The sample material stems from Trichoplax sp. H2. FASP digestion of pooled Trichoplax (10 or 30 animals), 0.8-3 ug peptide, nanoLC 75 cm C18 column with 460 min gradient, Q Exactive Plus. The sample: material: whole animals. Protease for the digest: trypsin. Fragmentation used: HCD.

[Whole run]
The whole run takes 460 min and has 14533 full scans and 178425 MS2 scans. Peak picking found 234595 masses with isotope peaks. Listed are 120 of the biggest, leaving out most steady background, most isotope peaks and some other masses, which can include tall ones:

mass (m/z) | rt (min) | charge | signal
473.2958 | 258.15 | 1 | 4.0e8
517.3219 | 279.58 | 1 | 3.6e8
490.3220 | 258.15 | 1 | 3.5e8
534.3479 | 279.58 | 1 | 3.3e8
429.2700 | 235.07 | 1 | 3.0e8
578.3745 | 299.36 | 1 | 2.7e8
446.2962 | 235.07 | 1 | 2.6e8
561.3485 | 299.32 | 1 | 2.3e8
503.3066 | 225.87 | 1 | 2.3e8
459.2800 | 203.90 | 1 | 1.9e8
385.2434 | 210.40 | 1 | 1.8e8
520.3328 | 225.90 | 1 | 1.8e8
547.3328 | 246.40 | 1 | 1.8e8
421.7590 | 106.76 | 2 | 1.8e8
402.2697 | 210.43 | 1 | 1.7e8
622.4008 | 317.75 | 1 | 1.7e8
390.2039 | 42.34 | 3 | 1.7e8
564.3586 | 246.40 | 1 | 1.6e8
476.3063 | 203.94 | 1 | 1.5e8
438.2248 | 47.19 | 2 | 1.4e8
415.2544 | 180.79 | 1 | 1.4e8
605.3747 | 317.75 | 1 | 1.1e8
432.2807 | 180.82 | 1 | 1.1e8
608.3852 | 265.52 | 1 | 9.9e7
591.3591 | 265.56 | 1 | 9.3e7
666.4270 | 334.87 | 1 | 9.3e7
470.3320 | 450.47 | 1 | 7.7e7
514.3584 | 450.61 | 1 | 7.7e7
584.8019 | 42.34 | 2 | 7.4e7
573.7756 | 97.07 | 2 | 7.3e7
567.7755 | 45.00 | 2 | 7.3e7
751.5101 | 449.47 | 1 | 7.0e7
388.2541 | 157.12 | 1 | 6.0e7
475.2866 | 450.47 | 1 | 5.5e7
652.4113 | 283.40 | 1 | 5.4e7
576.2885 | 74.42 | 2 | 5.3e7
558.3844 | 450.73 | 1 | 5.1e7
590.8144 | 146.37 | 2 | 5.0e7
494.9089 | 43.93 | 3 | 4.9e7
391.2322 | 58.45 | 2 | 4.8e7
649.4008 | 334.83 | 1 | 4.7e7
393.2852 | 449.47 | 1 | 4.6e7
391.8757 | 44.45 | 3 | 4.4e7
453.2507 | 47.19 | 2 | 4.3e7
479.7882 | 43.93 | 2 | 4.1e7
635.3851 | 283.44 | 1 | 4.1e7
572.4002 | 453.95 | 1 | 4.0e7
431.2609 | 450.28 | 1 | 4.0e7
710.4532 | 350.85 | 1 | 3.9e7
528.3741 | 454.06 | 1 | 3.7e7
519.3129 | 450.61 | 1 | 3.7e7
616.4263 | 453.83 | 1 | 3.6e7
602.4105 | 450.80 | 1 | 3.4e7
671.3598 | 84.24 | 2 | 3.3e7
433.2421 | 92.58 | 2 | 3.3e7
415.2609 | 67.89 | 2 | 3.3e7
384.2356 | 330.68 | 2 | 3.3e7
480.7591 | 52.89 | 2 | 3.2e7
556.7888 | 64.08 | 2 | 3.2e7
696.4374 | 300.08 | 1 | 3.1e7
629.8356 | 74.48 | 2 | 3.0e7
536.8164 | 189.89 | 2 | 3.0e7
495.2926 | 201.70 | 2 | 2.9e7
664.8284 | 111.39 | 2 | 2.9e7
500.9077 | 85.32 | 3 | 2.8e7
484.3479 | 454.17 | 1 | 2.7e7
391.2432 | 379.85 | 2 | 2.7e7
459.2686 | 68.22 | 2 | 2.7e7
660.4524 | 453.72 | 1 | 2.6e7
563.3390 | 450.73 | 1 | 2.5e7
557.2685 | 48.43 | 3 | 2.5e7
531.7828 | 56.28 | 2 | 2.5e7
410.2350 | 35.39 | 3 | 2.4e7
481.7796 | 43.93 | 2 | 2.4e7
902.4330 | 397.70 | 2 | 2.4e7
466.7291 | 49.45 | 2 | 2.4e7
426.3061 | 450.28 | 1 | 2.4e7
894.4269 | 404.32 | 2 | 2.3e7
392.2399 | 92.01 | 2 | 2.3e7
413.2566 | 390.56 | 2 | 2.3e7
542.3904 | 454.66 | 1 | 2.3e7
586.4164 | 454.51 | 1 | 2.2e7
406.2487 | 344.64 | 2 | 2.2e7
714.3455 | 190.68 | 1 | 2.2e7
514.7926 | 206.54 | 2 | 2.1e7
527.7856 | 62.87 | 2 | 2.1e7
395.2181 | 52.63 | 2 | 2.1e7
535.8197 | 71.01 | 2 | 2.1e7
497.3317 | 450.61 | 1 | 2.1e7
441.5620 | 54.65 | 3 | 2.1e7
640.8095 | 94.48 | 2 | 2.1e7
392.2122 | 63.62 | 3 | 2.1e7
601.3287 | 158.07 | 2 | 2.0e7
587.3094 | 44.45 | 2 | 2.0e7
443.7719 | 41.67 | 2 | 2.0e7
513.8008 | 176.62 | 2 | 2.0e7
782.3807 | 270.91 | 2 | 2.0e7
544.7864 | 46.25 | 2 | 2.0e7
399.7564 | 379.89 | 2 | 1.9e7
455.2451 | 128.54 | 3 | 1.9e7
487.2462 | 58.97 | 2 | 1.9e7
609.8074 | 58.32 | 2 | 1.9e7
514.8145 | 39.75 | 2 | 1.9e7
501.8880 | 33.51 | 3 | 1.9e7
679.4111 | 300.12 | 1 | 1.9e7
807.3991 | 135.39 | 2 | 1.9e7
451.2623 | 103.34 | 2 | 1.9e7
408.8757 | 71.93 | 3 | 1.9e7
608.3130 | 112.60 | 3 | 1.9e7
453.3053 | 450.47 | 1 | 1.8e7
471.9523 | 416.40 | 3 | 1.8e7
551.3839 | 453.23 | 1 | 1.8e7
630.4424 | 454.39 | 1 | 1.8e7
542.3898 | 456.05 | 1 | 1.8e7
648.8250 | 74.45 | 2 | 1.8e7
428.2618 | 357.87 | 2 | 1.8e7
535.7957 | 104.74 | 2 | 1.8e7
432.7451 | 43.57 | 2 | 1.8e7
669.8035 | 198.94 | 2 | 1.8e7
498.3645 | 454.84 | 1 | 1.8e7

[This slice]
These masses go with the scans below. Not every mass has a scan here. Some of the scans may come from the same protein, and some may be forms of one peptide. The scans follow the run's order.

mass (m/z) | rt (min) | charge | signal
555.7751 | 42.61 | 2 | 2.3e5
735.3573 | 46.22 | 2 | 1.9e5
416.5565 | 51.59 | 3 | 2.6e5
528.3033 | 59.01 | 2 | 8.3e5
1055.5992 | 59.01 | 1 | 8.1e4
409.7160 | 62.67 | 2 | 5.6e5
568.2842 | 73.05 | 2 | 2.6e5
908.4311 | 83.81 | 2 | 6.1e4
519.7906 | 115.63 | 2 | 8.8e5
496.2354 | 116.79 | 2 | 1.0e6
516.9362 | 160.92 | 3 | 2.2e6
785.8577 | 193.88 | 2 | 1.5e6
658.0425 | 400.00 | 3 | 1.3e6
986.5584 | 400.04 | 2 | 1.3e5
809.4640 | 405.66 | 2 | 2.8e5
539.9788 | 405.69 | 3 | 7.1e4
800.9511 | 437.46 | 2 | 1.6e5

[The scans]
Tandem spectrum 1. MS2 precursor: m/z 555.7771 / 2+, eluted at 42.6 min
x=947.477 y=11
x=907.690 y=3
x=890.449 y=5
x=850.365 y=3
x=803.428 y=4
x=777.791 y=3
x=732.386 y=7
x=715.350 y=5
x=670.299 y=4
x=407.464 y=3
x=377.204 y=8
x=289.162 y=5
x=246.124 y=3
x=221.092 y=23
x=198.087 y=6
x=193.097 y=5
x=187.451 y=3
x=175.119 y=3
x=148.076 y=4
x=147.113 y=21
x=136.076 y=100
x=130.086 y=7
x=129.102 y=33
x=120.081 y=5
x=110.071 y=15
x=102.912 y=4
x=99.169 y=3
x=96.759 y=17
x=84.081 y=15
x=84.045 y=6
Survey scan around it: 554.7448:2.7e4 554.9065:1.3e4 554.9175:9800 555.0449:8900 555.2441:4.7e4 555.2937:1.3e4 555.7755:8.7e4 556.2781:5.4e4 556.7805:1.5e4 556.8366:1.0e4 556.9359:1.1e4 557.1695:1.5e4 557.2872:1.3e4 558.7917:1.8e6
Ions assigned: immonium Y 136.076, y1-H2O 129.102, b2 221.092, y1 147.113, immonium K-NH3 84.081, y9 947.477, y3 377.204, y6 732.386, y1-NH3 130.086, immonium E-H2O 84.045, a2 193.097, y8 890.449, y6-NH3 715.350, y7 803.428
Potential peptides: {"YGSAQQVTEK": 0.99}

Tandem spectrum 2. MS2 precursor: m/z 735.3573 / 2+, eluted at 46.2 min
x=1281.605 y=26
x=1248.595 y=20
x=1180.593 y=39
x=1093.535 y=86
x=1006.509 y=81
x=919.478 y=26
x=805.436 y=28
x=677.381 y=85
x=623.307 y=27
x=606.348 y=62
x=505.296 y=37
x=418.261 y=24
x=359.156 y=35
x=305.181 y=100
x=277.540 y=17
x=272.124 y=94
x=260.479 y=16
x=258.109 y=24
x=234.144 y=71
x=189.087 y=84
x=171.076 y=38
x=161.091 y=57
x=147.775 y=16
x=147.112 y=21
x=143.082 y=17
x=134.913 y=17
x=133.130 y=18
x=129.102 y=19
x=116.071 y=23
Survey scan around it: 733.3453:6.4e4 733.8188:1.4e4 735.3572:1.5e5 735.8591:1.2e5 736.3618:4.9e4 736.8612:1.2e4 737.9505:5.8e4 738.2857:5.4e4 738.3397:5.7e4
Ions assigned: y3 305.181, b3-H2O 272.124, y11 1093.535, y7 677.381, b2 189.087, y10 1006.509, y2 234.144, y6 606.348, a2 161.091, y12 1180.593, b2-H2O 171.076, y5 505.296, b4-H2O 359.156, y8 805.436, y13 1281.605, y9 919.478, y4 418.261, y1 147.112, y1-H2O 129.102
Potential peptides: {"STTSSSNQATSIASK": 0.99}

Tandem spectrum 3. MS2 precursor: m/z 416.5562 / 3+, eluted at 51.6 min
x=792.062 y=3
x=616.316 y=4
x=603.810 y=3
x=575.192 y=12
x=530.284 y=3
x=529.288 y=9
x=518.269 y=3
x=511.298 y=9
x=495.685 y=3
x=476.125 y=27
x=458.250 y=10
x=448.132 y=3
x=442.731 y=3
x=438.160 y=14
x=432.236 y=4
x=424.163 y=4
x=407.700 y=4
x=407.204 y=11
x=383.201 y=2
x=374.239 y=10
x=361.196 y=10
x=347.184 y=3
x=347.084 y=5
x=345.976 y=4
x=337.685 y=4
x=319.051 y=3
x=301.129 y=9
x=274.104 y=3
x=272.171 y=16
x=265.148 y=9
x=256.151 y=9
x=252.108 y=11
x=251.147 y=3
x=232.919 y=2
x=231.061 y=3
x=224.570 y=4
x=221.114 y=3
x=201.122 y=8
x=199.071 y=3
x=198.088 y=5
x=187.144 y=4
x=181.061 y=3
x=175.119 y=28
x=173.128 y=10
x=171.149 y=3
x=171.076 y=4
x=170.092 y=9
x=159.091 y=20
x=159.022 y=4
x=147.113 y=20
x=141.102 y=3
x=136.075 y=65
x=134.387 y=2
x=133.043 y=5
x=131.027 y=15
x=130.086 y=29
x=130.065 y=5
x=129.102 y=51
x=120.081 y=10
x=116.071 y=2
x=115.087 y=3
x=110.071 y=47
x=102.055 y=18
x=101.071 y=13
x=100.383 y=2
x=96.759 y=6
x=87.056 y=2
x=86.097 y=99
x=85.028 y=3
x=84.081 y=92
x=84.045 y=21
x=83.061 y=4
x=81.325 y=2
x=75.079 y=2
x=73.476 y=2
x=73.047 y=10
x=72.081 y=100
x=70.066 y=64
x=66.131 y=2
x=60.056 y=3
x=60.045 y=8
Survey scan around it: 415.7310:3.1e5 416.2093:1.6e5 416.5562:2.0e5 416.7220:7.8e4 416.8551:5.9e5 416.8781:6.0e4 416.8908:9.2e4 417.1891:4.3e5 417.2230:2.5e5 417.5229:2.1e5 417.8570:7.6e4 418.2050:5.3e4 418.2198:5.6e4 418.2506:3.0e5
Ions assigned: immonium K-NH3 84.081, immonium Y 136.075, immonium P 70.066, b2++ 129.102, y1 175.119, immonium E-H2O 84.045, immonium W 159.091, immonium E 102.055, y2 272.171, y3 458.250, immonium S 60.045, ESG internal 274.104, y3-NH3++ 221.114
Potential peptides: {"KKESGPYWPR": 0.95}

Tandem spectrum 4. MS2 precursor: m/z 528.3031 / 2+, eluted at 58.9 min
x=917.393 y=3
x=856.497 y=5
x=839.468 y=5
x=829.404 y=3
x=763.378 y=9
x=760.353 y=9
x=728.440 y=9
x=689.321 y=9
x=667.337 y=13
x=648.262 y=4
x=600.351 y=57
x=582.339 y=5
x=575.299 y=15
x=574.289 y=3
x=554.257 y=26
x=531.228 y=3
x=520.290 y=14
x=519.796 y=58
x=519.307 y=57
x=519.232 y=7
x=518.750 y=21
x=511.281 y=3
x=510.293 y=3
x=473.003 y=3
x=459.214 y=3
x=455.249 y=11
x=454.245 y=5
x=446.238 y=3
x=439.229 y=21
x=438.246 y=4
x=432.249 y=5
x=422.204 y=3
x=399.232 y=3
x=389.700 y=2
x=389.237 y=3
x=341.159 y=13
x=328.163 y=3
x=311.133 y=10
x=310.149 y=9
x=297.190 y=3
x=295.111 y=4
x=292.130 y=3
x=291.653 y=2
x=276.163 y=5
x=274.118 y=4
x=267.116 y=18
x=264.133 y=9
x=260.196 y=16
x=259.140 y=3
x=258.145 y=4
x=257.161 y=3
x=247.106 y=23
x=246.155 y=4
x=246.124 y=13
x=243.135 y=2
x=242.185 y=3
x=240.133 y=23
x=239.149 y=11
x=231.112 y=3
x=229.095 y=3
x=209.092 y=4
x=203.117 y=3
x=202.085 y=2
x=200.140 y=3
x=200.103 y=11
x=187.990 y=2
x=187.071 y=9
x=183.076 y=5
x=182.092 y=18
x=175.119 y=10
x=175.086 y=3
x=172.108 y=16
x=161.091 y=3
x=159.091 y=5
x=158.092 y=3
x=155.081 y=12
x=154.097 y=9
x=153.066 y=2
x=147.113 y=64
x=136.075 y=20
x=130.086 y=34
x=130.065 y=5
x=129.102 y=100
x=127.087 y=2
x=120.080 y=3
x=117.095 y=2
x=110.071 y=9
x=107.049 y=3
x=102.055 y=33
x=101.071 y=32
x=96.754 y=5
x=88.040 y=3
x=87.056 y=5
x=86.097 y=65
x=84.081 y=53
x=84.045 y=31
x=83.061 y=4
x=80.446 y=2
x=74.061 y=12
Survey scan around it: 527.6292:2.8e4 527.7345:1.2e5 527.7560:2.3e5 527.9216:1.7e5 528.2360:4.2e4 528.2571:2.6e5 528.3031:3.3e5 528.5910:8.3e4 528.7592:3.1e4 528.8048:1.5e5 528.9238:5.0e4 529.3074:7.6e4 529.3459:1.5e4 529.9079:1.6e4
Ions assigned: y1-H2O 129.102, immonium L/I 86.097, y1 147.113, precursor-NH3++ 519.796, y5 600.351, immonium K-NH3 84.081, y1-NH3 130.086, a1 101.071, immonium Q-NH3 84.045, b4-NH3 439.229, b2-H2O 182.092, y2 260.196, a2 172.108, PGW internal 341.159, PG internal 155.081, b2 200.103, b8++ 455.249, b3-NH3 311.133, y6 728.440, b3-H2O 310.149, y7-NH3 839.468, y7 856.497, immonium W 159.091, b2-NH3 183.076, PGWL internal 454.245, b4-H2O 438.246, b3 328.163, QK internal 257.161, b8-H2O++ 446.238, y2-H2O 242.185, b7-H2O++ 389.700, PG-CO internal 127.087
Potential peptides: {"QAQKPGWLK": 0.98}

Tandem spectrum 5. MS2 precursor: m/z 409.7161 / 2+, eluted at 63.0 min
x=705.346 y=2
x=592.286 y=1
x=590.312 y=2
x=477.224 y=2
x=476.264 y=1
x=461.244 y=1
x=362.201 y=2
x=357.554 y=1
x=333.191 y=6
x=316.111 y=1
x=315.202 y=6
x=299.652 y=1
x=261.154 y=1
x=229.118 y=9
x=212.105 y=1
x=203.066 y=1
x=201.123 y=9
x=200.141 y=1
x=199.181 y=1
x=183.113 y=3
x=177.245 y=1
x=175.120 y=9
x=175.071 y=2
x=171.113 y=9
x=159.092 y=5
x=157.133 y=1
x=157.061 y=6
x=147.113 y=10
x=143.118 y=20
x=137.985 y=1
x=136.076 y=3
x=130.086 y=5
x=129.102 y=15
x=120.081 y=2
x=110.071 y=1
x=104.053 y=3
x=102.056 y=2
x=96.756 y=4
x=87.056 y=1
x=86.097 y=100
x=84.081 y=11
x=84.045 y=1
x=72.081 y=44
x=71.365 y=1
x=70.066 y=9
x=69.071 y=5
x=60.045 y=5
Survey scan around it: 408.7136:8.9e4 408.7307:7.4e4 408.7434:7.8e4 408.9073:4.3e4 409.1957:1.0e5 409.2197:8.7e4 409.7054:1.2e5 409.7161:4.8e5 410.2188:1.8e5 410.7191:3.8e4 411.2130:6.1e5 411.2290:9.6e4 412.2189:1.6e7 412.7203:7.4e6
Ions assigned: immonium L/I 86.097, y1-H2O 129.102, immonium K-NH3 84.081, y1 147.113, b2 229.118, a2 201.123, y1-NH3 130.086, y3 362.201, y5 590.312, y4 477.224, y6 705.346, immonium N 87.056, y2 261.154
Potential peptides: {"IDLDTNK": 0.99}

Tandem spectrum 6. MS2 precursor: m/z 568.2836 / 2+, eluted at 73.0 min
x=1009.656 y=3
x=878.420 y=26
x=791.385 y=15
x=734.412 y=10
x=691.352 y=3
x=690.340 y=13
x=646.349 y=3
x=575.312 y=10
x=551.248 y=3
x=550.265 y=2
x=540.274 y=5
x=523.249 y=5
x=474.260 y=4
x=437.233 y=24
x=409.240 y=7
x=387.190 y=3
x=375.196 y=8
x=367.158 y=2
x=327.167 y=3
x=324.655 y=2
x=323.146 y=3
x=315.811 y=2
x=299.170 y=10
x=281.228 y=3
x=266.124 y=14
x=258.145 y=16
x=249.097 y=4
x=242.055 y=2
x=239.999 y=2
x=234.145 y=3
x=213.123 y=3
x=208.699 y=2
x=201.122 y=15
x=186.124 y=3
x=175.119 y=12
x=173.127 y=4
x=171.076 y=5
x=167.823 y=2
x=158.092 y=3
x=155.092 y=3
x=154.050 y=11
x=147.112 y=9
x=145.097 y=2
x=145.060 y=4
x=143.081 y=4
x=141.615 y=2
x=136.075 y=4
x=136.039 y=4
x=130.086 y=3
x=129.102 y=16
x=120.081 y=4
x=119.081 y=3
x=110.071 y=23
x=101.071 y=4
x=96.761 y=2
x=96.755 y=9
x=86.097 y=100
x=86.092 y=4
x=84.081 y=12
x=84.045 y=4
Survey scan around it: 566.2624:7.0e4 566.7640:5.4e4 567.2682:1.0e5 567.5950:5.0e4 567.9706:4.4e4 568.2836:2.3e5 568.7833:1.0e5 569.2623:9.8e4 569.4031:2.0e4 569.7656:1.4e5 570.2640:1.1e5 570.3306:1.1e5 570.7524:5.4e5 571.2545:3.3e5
Ions assigned: immonium L/I 86.097, y8 878.420, b3 258.145, LS internal 201.122, y7 791.385, y6 690.340, y1 175.119, y5 575.312, y3 375.196, y4 474.260, immonium E-H2O 84.045, LS-CO internal 173.127, b2 145.060, y7-H2O++ 387.190, b4-H2O 327.167, y1-NH3 158.092
Potential peptides: {"SGLSTDTVAER": 0.99}

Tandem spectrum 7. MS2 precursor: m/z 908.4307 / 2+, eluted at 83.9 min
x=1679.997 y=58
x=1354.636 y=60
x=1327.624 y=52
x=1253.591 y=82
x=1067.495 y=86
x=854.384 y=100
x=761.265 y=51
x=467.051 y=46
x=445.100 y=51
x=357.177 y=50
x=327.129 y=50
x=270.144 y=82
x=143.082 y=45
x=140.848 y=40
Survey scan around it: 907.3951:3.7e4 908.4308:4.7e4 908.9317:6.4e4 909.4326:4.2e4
Ions assigned: y8 854.384, y10 1067.495, y12 1253.591, b3-H2O 270.144, y13 1354.636, b4-H2O 357.177
Potential peptides: {"STVSSTSVNVDSSTTTSR": 0.60, "something unlisted": 0.40}

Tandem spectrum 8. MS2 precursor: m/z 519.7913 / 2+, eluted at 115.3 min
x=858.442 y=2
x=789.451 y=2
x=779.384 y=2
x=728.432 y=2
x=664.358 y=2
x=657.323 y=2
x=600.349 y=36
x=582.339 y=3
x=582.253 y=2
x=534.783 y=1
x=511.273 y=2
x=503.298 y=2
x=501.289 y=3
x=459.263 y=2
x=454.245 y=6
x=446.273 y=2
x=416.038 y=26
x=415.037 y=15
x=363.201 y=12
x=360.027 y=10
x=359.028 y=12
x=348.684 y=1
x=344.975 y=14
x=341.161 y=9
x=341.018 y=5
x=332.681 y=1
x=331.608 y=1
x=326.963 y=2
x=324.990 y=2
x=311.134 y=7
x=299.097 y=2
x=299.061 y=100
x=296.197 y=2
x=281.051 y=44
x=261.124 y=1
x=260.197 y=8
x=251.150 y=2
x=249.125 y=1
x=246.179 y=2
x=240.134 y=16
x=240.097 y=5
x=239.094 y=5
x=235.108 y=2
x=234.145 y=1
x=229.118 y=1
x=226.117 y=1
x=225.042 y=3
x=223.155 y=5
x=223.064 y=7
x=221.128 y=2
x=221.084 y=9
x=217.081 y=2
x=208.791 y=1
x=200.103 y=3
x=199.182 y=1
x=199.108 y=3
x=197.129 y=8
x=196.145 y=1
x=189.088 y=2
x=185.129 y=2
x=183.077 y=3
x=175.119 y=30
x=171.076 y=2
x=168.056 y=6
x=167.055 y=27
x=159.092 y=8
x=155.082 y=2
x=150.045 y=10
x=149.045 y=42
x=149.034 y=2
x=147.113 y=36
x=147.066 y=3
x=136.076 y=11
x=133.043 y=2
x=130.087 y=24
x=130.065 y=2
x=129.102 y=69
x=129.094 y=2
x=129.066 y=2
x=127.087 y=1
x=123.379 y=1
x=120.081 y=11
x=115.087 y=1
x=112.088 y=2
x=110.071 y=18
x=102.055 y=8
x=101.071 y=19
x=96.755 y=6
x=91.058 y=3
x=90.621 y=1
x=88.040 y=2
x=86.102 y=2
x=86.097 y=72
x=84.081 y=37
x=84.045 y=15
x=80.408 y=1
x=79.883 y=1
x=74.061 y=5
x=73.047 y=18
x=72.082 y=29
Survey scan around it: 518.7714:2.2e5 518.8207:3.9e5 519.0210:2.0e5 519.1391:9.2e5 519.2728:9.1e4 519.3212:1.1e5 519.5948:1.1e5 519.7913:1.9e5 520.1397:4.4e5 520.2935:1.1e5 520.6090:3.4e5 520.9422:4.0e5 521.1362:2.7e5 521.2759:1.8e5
Relative to scan 4, the neutral mass is about 17.02 Da lighter. Recurring here: that scan's y1, y2 and y5. Shifted by that mass: that scan's b2 to 183.077, b3 to 311.134.
Ions assigned: immonium L/I 86.097, y1-H2O 129.102, immonium K-NH3 84.081, y1 147.113, y5 600.349, y1-NH3 130.087, immonium Q 101.071, a1 84.045, PGW internal 341.161, y2 260.197, immonium W 159.092, b3 311.134, PGWL internal 454.245, b2 183.077, y4 503.298, precursor-NH3++ 511.273, a2 155.082, b7 779.384, y3 446.273
Potential peptides: {"[Gln->pyro-Glu]-QAQKPGWLK": 0.99}

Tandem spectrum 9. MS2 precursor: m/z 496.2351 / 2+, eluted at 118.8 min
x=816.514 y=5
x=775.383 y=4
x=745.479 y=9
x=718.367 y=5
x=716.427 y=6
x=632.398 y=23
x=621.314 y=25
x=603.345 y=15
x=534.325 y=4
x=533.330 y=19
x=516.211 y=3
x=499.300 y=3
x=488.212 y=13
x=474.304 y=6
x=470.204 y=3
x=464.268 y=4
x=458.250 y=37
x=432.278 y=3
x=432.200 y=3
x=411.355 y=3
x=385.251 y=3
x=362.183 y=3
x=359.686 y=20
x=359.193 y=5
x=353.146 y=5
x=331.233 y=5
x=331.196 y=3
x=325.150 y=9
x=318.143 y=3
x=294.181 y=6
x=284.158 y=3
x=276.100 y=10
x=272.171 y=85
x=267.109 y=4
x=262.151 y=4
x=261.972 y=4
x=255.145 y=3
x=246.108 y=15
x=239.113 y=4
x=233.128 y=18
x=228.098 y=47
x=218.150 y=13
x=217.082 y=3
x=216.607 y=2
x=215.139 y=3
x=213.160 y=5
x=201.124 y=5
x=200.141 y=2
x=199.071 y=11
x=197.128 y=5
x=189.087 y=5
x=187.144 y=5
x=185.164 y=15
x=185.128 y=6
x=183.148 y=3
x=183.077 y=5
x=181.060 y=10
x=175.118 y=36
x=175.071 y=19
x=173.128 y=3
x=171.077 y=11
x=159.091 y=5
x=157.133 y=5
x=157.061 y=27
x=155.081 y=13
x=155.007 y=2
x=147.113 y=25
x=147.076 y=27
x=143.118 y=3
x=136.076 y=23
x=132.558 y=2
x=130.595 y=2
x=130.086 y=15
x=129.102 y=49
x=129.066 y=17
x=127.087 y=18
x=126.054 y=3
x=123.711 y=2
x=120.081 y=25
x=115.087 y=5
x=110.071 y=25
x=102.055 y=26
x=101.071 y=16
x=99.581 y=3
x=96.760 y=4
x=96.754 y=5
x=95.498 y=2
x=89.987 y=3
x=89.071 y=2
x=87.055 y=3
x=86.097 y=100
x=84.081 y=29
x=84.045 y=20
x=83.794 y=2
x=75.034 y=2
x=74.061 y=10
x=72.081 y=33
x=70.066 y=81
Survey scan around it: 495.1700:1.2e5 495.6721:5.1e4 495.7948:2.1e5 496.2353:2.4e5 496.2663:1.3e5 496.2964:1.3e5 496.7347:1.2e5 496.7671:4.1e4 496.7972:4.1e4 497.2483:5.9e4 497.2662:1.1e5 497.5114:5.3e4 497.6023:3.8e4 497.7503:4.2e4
Compared with scan 3, the neutral mass is about 256.19 Da lighter. The peaks in common include that scan's y1, y2 and y3.
Ions assigned: y2 272.171, immonium P 70.066, y3 458.250, y1 175.118, a1 102.055, y4 621.314, immonium Y 136.076, immonium E-H2O 84.045, y5++ 359.686, a3 246.108, b2-H2O 199.071, b4-H2O 353.146, immonium W 159.091, a2 189.087, y5 718.367, y6 775.383, b5-H2O 516.211, y2-NH3 255.145, b2 217.082, GPY internal 318.143
Potential peptides: {"ESGPYWPR": 0.99}

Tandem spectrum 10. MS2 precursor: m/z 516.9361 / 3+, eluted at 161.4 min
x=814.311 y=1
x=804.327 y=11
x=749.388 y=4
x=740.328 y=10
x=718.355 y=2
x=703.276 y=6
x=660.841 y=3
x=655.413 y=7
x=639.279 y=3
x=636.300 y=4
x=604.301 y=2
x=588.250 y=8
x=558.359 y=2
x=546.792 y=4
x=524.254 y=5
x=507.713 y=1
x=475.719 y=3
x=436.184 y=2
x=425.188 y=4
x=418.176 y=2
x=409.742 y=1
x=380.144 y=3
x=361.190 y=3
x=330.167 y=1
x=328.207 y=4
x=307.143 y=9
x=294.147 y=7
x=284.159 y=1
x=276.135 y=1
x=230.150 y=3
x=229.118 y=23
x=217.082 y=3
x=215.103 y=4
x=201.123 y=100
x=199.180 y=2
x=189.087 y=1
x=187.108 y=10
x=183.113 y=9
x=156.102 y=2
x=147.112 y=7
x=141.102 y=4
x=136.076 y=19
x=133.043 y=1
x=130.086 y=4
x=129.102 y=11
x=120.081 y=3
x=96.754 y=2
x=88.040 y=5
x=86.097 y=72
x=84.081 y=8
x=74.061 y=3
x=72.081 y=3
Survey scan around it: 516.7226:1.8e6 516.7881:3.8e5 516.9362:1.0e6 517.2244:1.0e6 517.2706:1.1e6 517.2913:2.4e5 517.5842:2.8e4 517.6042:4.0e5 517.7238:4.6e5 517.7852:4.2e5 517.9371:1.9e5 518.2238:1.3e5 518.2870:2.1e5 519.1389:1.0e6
Ions assigned: a2 201.123, immonium L/I 86.097, b2 229.118, y1-H2O 129.102, y2 307.143, immonium K-NH3 84.081, y1 147.112, immonium D 88.040, y1-NH3 130.086, y9++ 546.792, y5 636.300, y6 749.388, y11++ 660.841, DT internal 217.082, y1++ 74.061, y12++ 718.355, y3-H2O 418.176, y10++ 604.301, y3 436.184, immonium C(cam) 133.043, DT-CO internal 189.087
Potential peptides: {"IDLDTNKLSIEC[Carbamidomethyl]K": 0.99}
Likely co-fragmented peptide: DLTDYMM[Oxidation]K (2+, m/z 516.72): y2 294.147, b3 330.167, y3 425.188, y4 588.250, y5 703.276, y6 804.327

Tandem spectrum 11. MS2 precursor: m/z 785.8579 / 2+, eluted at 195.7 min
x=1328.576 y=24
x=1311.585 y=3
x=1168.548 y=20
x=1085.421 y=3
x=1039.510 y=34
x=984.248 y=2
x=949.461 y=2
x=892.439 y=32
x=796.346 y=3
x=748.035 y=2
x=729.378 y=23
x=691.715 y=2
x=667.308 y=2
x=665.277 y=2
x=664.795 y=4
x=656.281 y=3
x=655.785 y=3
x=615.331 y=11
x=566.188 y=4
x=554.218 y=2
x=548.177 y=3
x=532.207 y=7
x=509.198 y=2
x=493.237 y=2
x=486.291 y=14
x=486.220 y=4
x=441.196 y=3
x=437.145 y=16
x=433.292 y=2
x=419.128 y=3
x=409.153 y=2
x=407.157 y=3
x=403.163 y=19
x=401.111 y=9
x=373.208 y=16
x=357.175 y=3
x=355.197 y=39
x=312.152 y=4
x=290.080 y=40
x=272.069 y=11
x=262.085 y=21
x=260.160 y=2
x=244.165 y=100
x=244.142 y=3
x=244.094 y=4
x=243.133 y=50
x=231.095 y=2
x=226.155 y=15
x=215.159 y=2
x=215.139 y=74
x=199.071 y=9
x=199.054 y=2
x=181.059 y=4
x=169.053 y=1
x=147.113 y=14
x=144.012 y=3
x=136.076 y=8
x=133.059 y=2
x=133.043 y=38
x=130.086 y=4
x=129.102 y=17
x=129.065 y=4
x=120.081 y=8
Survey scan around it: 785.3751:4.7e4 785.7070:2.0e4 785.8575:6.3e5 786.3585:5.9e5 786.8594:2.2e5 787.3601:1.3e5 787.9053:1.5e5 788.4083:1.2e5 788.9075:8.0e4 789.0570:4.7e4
Ions assigned: y2 244.165, a2 215.139, b2 243.133, EC[Carbamidomethyl] internal 290.080, y3-H2O 355.197, immonium C(cam) 133.043, y8 1039.510, y7 892.439, y10 1328.576, y6 729.378, EC[Carbamidomethyl]-CO internal 262.085, y9 1168.548, b3 403.163, y1-H2O 129.102, C[Carbamidomethyl]EF internal 437.145, y3 373.208, y2-H2O 226.155, y1 147.113, y4 486.291, y5 615.331, EC[Carbamidomethyl]-H2O internal 272.069, immonium F 120.081, immonium Y 136.076, b4 532.207, y1-NH3 130.086, NE internal 244.094, y10++ 664.795, NEIE internal 486.220, EC[Carbamidomethyl]EF internal 566.188, b8 1085.421, YNE internal 407.157, y10-NH3++ 656.281, NEI internal 357.175, y10-H2O++ 655.785
Potential peptides: {"LEC[Carbamidomethyl]EFYNEIEPK": 0.99}

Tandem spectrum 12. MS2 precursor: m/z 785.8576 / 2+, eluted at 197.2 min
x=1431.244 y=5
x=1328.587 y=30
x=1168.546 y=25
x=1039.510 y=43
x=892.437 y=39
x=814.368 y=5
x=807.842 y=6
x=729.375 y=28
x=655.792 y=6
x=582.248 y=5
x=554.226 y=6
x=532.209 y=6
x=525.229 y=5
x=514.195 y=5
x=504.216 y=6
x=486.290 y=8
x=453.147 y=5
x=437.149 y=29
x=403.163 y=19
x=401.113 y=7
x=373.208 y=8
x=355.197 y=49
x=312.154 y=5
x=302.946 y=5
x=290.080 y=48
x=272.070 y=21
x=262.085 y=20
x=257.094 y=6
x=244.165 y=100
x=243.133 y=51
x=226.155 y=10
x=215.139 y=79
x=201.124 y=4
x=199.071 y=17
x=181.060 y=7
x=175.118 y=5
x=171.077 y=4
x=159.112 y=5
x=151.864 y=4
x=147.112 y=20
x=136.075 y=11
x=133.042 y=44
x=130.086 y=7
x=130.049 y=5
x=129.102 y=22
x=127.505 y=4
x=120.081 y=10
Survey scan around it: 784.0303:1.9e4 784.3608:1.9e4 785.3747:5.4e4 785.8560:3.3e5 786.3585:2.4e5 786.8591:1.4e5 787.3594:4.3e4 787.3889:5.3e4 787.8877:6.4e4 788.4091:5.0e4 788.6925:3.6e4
The same precursor as scan 11, but 2 min later. Recurring here: that scan's y2, y3, y4, y6, y7, y8, y9 and y10.
Ions assigned: y2 244.165, a2 215.139, b2 243.133, y3-H2O 355.197, EC[Carbamidomethyl] internal 290.080, immonium C(cam) 133.042, y8 1039.510, y7 892.437, y10 1328.587, C[Carbamidomethyl]EF internal 437.149, y6 729.375, y9 1168.546, y1-H2O 129.102, EC[Carbamidomethyl]-H2O internal 272.070, EC[Carbamidomethyl]-CO internal 262.085, y1 147.112, b3 403.163, immonium Y 136.075, immonium F 120.081, y2-H2O 226.155, y3 373.208, y4 486.290, y1-NH3 130.086, EFYN internal 554.226, y10-H2O++ 655.792, b4 532.209, b4-H2O 514.195
Potential peptides: {"LEC[Carbamidomethyl]EFYNEIEPK": 0.99}

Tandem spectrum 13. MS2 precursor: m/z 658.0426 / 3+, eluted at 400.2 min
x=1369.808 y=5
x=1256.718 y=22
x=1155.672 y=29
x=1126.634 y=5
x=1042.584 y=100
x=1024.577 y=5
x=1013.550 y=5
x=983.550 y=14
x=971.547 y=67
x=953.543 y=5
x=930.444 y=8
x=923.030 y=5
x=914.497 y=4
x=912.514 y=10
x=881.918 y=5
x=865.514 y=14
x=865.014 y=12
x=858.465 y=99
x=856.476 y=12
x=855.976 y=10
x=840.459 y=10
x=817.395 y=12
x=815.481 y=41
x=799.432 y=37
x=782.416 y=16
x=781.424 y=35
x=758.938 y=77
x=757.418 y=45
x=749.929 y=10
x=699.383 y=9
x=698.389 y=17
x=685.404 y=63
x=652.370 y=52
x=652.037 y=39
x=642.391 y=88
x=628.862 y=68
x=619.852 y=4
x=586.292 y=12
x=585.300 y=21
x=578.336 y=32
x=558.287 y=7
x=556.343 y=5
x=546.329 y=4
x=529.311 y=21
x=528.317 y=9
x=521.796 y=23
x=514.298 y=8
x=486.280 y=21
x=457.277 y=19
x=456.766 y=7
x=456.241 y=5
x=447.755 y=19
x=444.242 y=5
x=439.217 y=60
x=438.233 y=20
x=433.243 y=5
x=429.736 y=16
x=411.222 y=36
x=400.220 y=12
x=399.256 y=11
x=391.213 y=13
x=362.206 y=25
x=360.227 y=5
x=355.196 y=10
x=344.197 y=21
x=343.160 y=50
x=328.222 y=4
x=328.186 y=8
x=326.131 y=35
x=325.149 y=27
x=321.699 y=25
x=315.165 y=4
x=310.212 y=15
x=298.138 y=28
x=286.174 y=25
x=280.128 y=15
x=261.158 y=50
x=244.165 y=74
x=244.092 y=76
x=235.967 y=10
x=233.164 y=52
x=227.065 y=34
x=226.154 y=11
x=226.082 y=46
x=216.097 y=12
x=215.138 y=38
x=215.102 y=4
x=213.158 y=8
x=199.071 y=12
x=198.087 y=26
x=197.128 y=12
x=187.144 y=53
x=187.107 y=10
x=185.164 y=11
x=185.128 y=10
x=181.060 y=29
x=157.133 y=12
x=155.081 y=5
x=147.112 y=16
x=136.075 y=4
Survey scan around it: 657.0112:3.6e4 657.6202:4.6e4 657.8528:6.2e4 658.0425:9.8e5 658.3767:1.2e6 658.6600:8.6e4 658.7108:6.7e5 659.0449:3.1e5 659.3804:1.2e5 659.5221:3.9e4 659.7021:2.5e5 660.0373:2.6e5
Ions assigned: y9 1042.584, y7 858.465, y5 642.391, y13++ 758.938, b2 244.092, y2 244.165, y11++ 628.862, y8 971.547, y12++ 685.404, b4-NH3 439.217, LT-CO internal 187.144, LF-CO internal 233.164, precursor-NH3+++ 652.370, LF internal 261.158, b3 343.160, b2-H2O 226.082, y6 757.418, y14++ 815.481, precursor-H2O+++ 652.037, LT internal 215.138, b7-H2O 799.432, b3-NH3 326.131, b2-NH3 227.065, y10++ 578.336, y10 1155.672, b3-H2O 325.149, y5++ 321.699, FLT internal 362.206, TIA internal 286.174, y9++ 521.796, y11 1256.718, FLT-H2O internal 344.197, y8++ 486.280, b5-H2O 585.300, y4 529.311, b4-H2O 438.233, b6-H2O 698.389, y1 147.112, y7++ 429.736, LTI-H2O internal 310.212, b9-H2O 983.550, y15++ M+1 865.514, a2 216.097, IA-CO internal 157.133, LT-H2O internal 197.128, y15++ 865.014, b15-H2O++ M+1 856.476, y2-H2O 226.154, LTIA internal 399.256, VL-CO internal 185.164, y3++ 187.107, b8-H2O 912.514, y7-H2O 840.459, IA internal 185.128, b15-H2O++ 855.976, y3-H2O 355.196, y13-H2O++ 749.929, VL internal 213.158, DVL internal 328.186, VLF internal 360.227, y9-H2O 1024.577, y8-H2O 953.543, y12 1369.808, b4 456.241, LTI internal 328.222, a3 315.165, y11-H2O++ 619.852, DV internal 215.102
Potential peptides: {"QDVLFLTIALTDIREPK": 0.99}

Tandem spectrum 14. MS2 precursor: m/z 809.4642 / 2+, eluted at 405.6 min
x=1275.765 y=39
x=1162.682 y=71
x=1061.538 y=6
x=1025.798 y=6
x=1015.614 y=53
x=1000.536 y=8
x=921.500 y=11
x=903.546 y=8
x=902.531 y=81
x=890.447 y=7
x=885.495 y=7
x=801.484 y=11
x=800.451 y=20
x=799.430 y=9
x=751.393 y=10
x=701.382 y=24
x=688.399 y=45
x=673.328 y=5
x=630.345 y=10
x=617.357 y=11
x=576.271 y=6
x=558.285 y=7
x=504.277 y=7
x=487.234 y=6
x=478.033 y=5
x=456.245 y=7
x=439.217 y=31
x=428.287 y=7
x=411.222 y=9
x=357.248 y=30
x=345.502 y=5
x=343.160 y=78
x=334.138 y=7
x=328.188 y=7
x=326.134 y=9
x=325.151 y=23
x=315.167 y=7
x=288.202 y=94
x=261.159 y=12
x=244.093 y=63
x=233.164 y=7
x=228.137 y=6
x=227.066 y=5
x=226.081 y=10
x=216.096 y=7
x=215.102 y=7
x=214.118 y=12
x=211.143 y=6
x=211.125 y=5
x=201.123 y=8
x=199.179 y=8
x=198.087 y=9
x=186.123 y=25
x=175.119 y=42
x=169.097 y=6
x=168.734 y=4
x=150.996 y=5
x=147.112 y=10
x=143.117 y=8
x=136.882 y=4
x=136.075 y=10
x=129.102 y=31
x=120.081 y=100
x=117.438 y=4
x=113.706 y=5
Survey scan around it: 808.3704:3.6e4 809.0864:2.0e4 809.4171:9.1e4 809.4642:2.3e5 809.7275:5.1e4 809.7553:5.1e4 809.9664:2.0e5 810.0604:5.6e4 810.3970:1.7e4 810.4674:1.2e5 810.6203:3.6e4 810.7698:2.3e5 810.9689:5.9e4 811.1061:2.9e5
Relative to scan 13, the neutral mass is about 354.19 Da lighter. The peaks in common include that scan's b2, b3 and b4. Moved by the same mass: that scan's y4 to 175.119 (y1 here), y5 to 288.202 (y2 here), y7 to 504.277 (y4 here), y8 to 617.357 (y5 here), y9 to 688.399 (y6 here).
Ions assigned: immonium F 120.081, y2 288.202, y8 902.531, b3 343.160, y10 1162.682, b2 244.093, y9 1015.614, y6 688.399, y1 175.119, y11 1275.765, b4-NH3 439.217, b3-H2O 325.151, precursor-H2O++ 800.451, LF internal 261.159, y5 617.357, y7 801.484, b2-H2O 226.081, b3-NH3 326.134, b7-H2O 799.430, a3 315.167, y4 504.277, b4 456.245, a2 216.096, LF-CO internal 233.164, y8-NH3 885.495, DVL internal 328.188, DV internal 215.102, b2-NH3 227.066
Potential peptides: {"QDVLFLTIALTDIR": 0.99}

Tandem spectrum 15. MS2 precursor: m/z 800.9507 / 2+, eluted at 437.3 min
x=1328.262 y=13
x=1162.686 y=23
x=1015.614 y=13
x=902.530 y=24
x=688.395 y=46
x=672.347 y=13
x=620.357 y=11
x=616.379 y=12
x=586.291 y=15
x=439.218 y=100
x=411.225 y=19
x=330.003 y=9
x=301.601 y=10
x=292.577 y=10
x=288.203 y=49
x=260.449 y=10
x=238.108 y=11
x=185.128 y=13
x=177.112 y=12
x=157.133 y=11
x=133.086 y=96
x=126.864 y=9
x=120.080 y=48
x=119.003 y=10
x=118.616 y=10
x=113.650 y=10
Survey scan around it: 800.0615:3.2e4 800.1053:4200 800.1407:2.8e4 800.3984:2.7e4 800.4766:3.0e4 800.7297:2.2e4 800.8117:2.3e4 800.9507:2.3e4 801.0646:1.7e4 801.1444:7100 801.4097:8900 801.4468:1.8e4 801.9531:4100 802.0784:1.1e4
Against scan 14, this peptide measures about 17.03 Da lighter. The peaks in common include that scan's y2, y6, y8, y9 and y10. Shifted by that mass: scan 14's b4 to 439.218.
Ions assigned: b4 439.218, y2 288.203, immonium F 120.080, y6 688.395, y8 902.530, y10 1162.686, a4 411.225, b5 586.291, y9 1015.614, IA internal 185.128, IA-CO internal 157.133
Potential peptides: {"[Gln->pyro-Glu]-QDVLFLTIALTDIR": 0.90}

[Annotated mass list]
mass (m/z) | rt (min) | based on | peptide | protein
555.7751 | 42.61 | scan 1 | YGSAQQVTEK | Uncharacterized protein (B3S3G2)
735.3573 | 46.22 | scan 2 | STTSSSNQATSIASK | Uncharacterized protein (B3S3G2)
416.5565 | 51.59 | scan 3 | KKESGPYWPR | CS domain-containing protein (B3RT98)
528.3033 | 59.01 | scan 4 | QAQKPGWLK | CS domain-containing protein (B3RT98)
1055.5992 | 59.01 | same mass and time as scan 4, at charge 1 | QAQKPGWLK | CS domain-containing protein (B3RT98)
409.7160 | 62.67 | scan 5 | IDLDTNK | CS domain-containing protein (B3RT98)
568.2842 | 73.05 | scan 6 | SGLSTDTVAER | Uncharacterized protein (B3S3G2)
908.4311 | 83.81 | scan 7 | STVSSTSVNVDSSTTTSR (uncertain) | Uncharacterized protein (B3S3G2), if the peptide is right
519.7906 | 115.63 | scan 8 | [Gln->pyro-Glu]-QAQKPGWLK | CS domain-containing protein (B3RT98)
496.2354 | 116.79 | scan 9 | ESGPYWPR | CS domain-containing protein (B3RT98)
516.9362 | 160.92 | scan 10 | IDLDTNKLSIEC[Carbamidomethyl]K | CS domain-containing protein (B3RT98)
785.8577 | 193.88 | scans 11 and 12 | LEC[Carbamidomethyl]EFYNEIEPK | CS domain-containing protein (B3RT98)
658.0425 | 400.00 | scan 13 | QDVLFLTIALTDIREPK | CS domain-containing protein (B3RT98)
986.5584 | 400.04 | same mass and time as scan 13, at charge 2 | QDVLFLTIALTDIREPK | CS domain-containing protein (B3RT98)
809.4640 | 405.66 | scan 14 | QDVLFLTIALTDIR | CS domain-containing protein (B3RT98)
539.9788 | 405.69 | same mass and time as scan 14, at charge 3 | QDVLFLTIALTDIR | CS domain-containing protein (B3RT98)
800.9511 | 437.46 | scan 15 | [Gln->pyro-Glu]-QDVLFLTIALTDIR | CS domain-containing protein (B3RT98)

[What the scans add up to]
- Scans 1, 2 and 6: 3 peptides of Uncharacterized protein (TRIADDRAFT_58710, B3S3G2, Trichoplax adhaerens). These scans cover residues 124-134, 142-151 and 319-333 of its 469 residues. Scan 7 may belong here too.
- Scans 3, 4, 5, 8, 9, 10, 11, 12, 13, 14 and 15: 8 peptides of CS domain-containing protein (TRIADDRAFT_63793, B3RT98, Trichoplax adhaerens). These scans cover residues 106-135, 145-156, 173-182 and 186-194 of its 261 residues.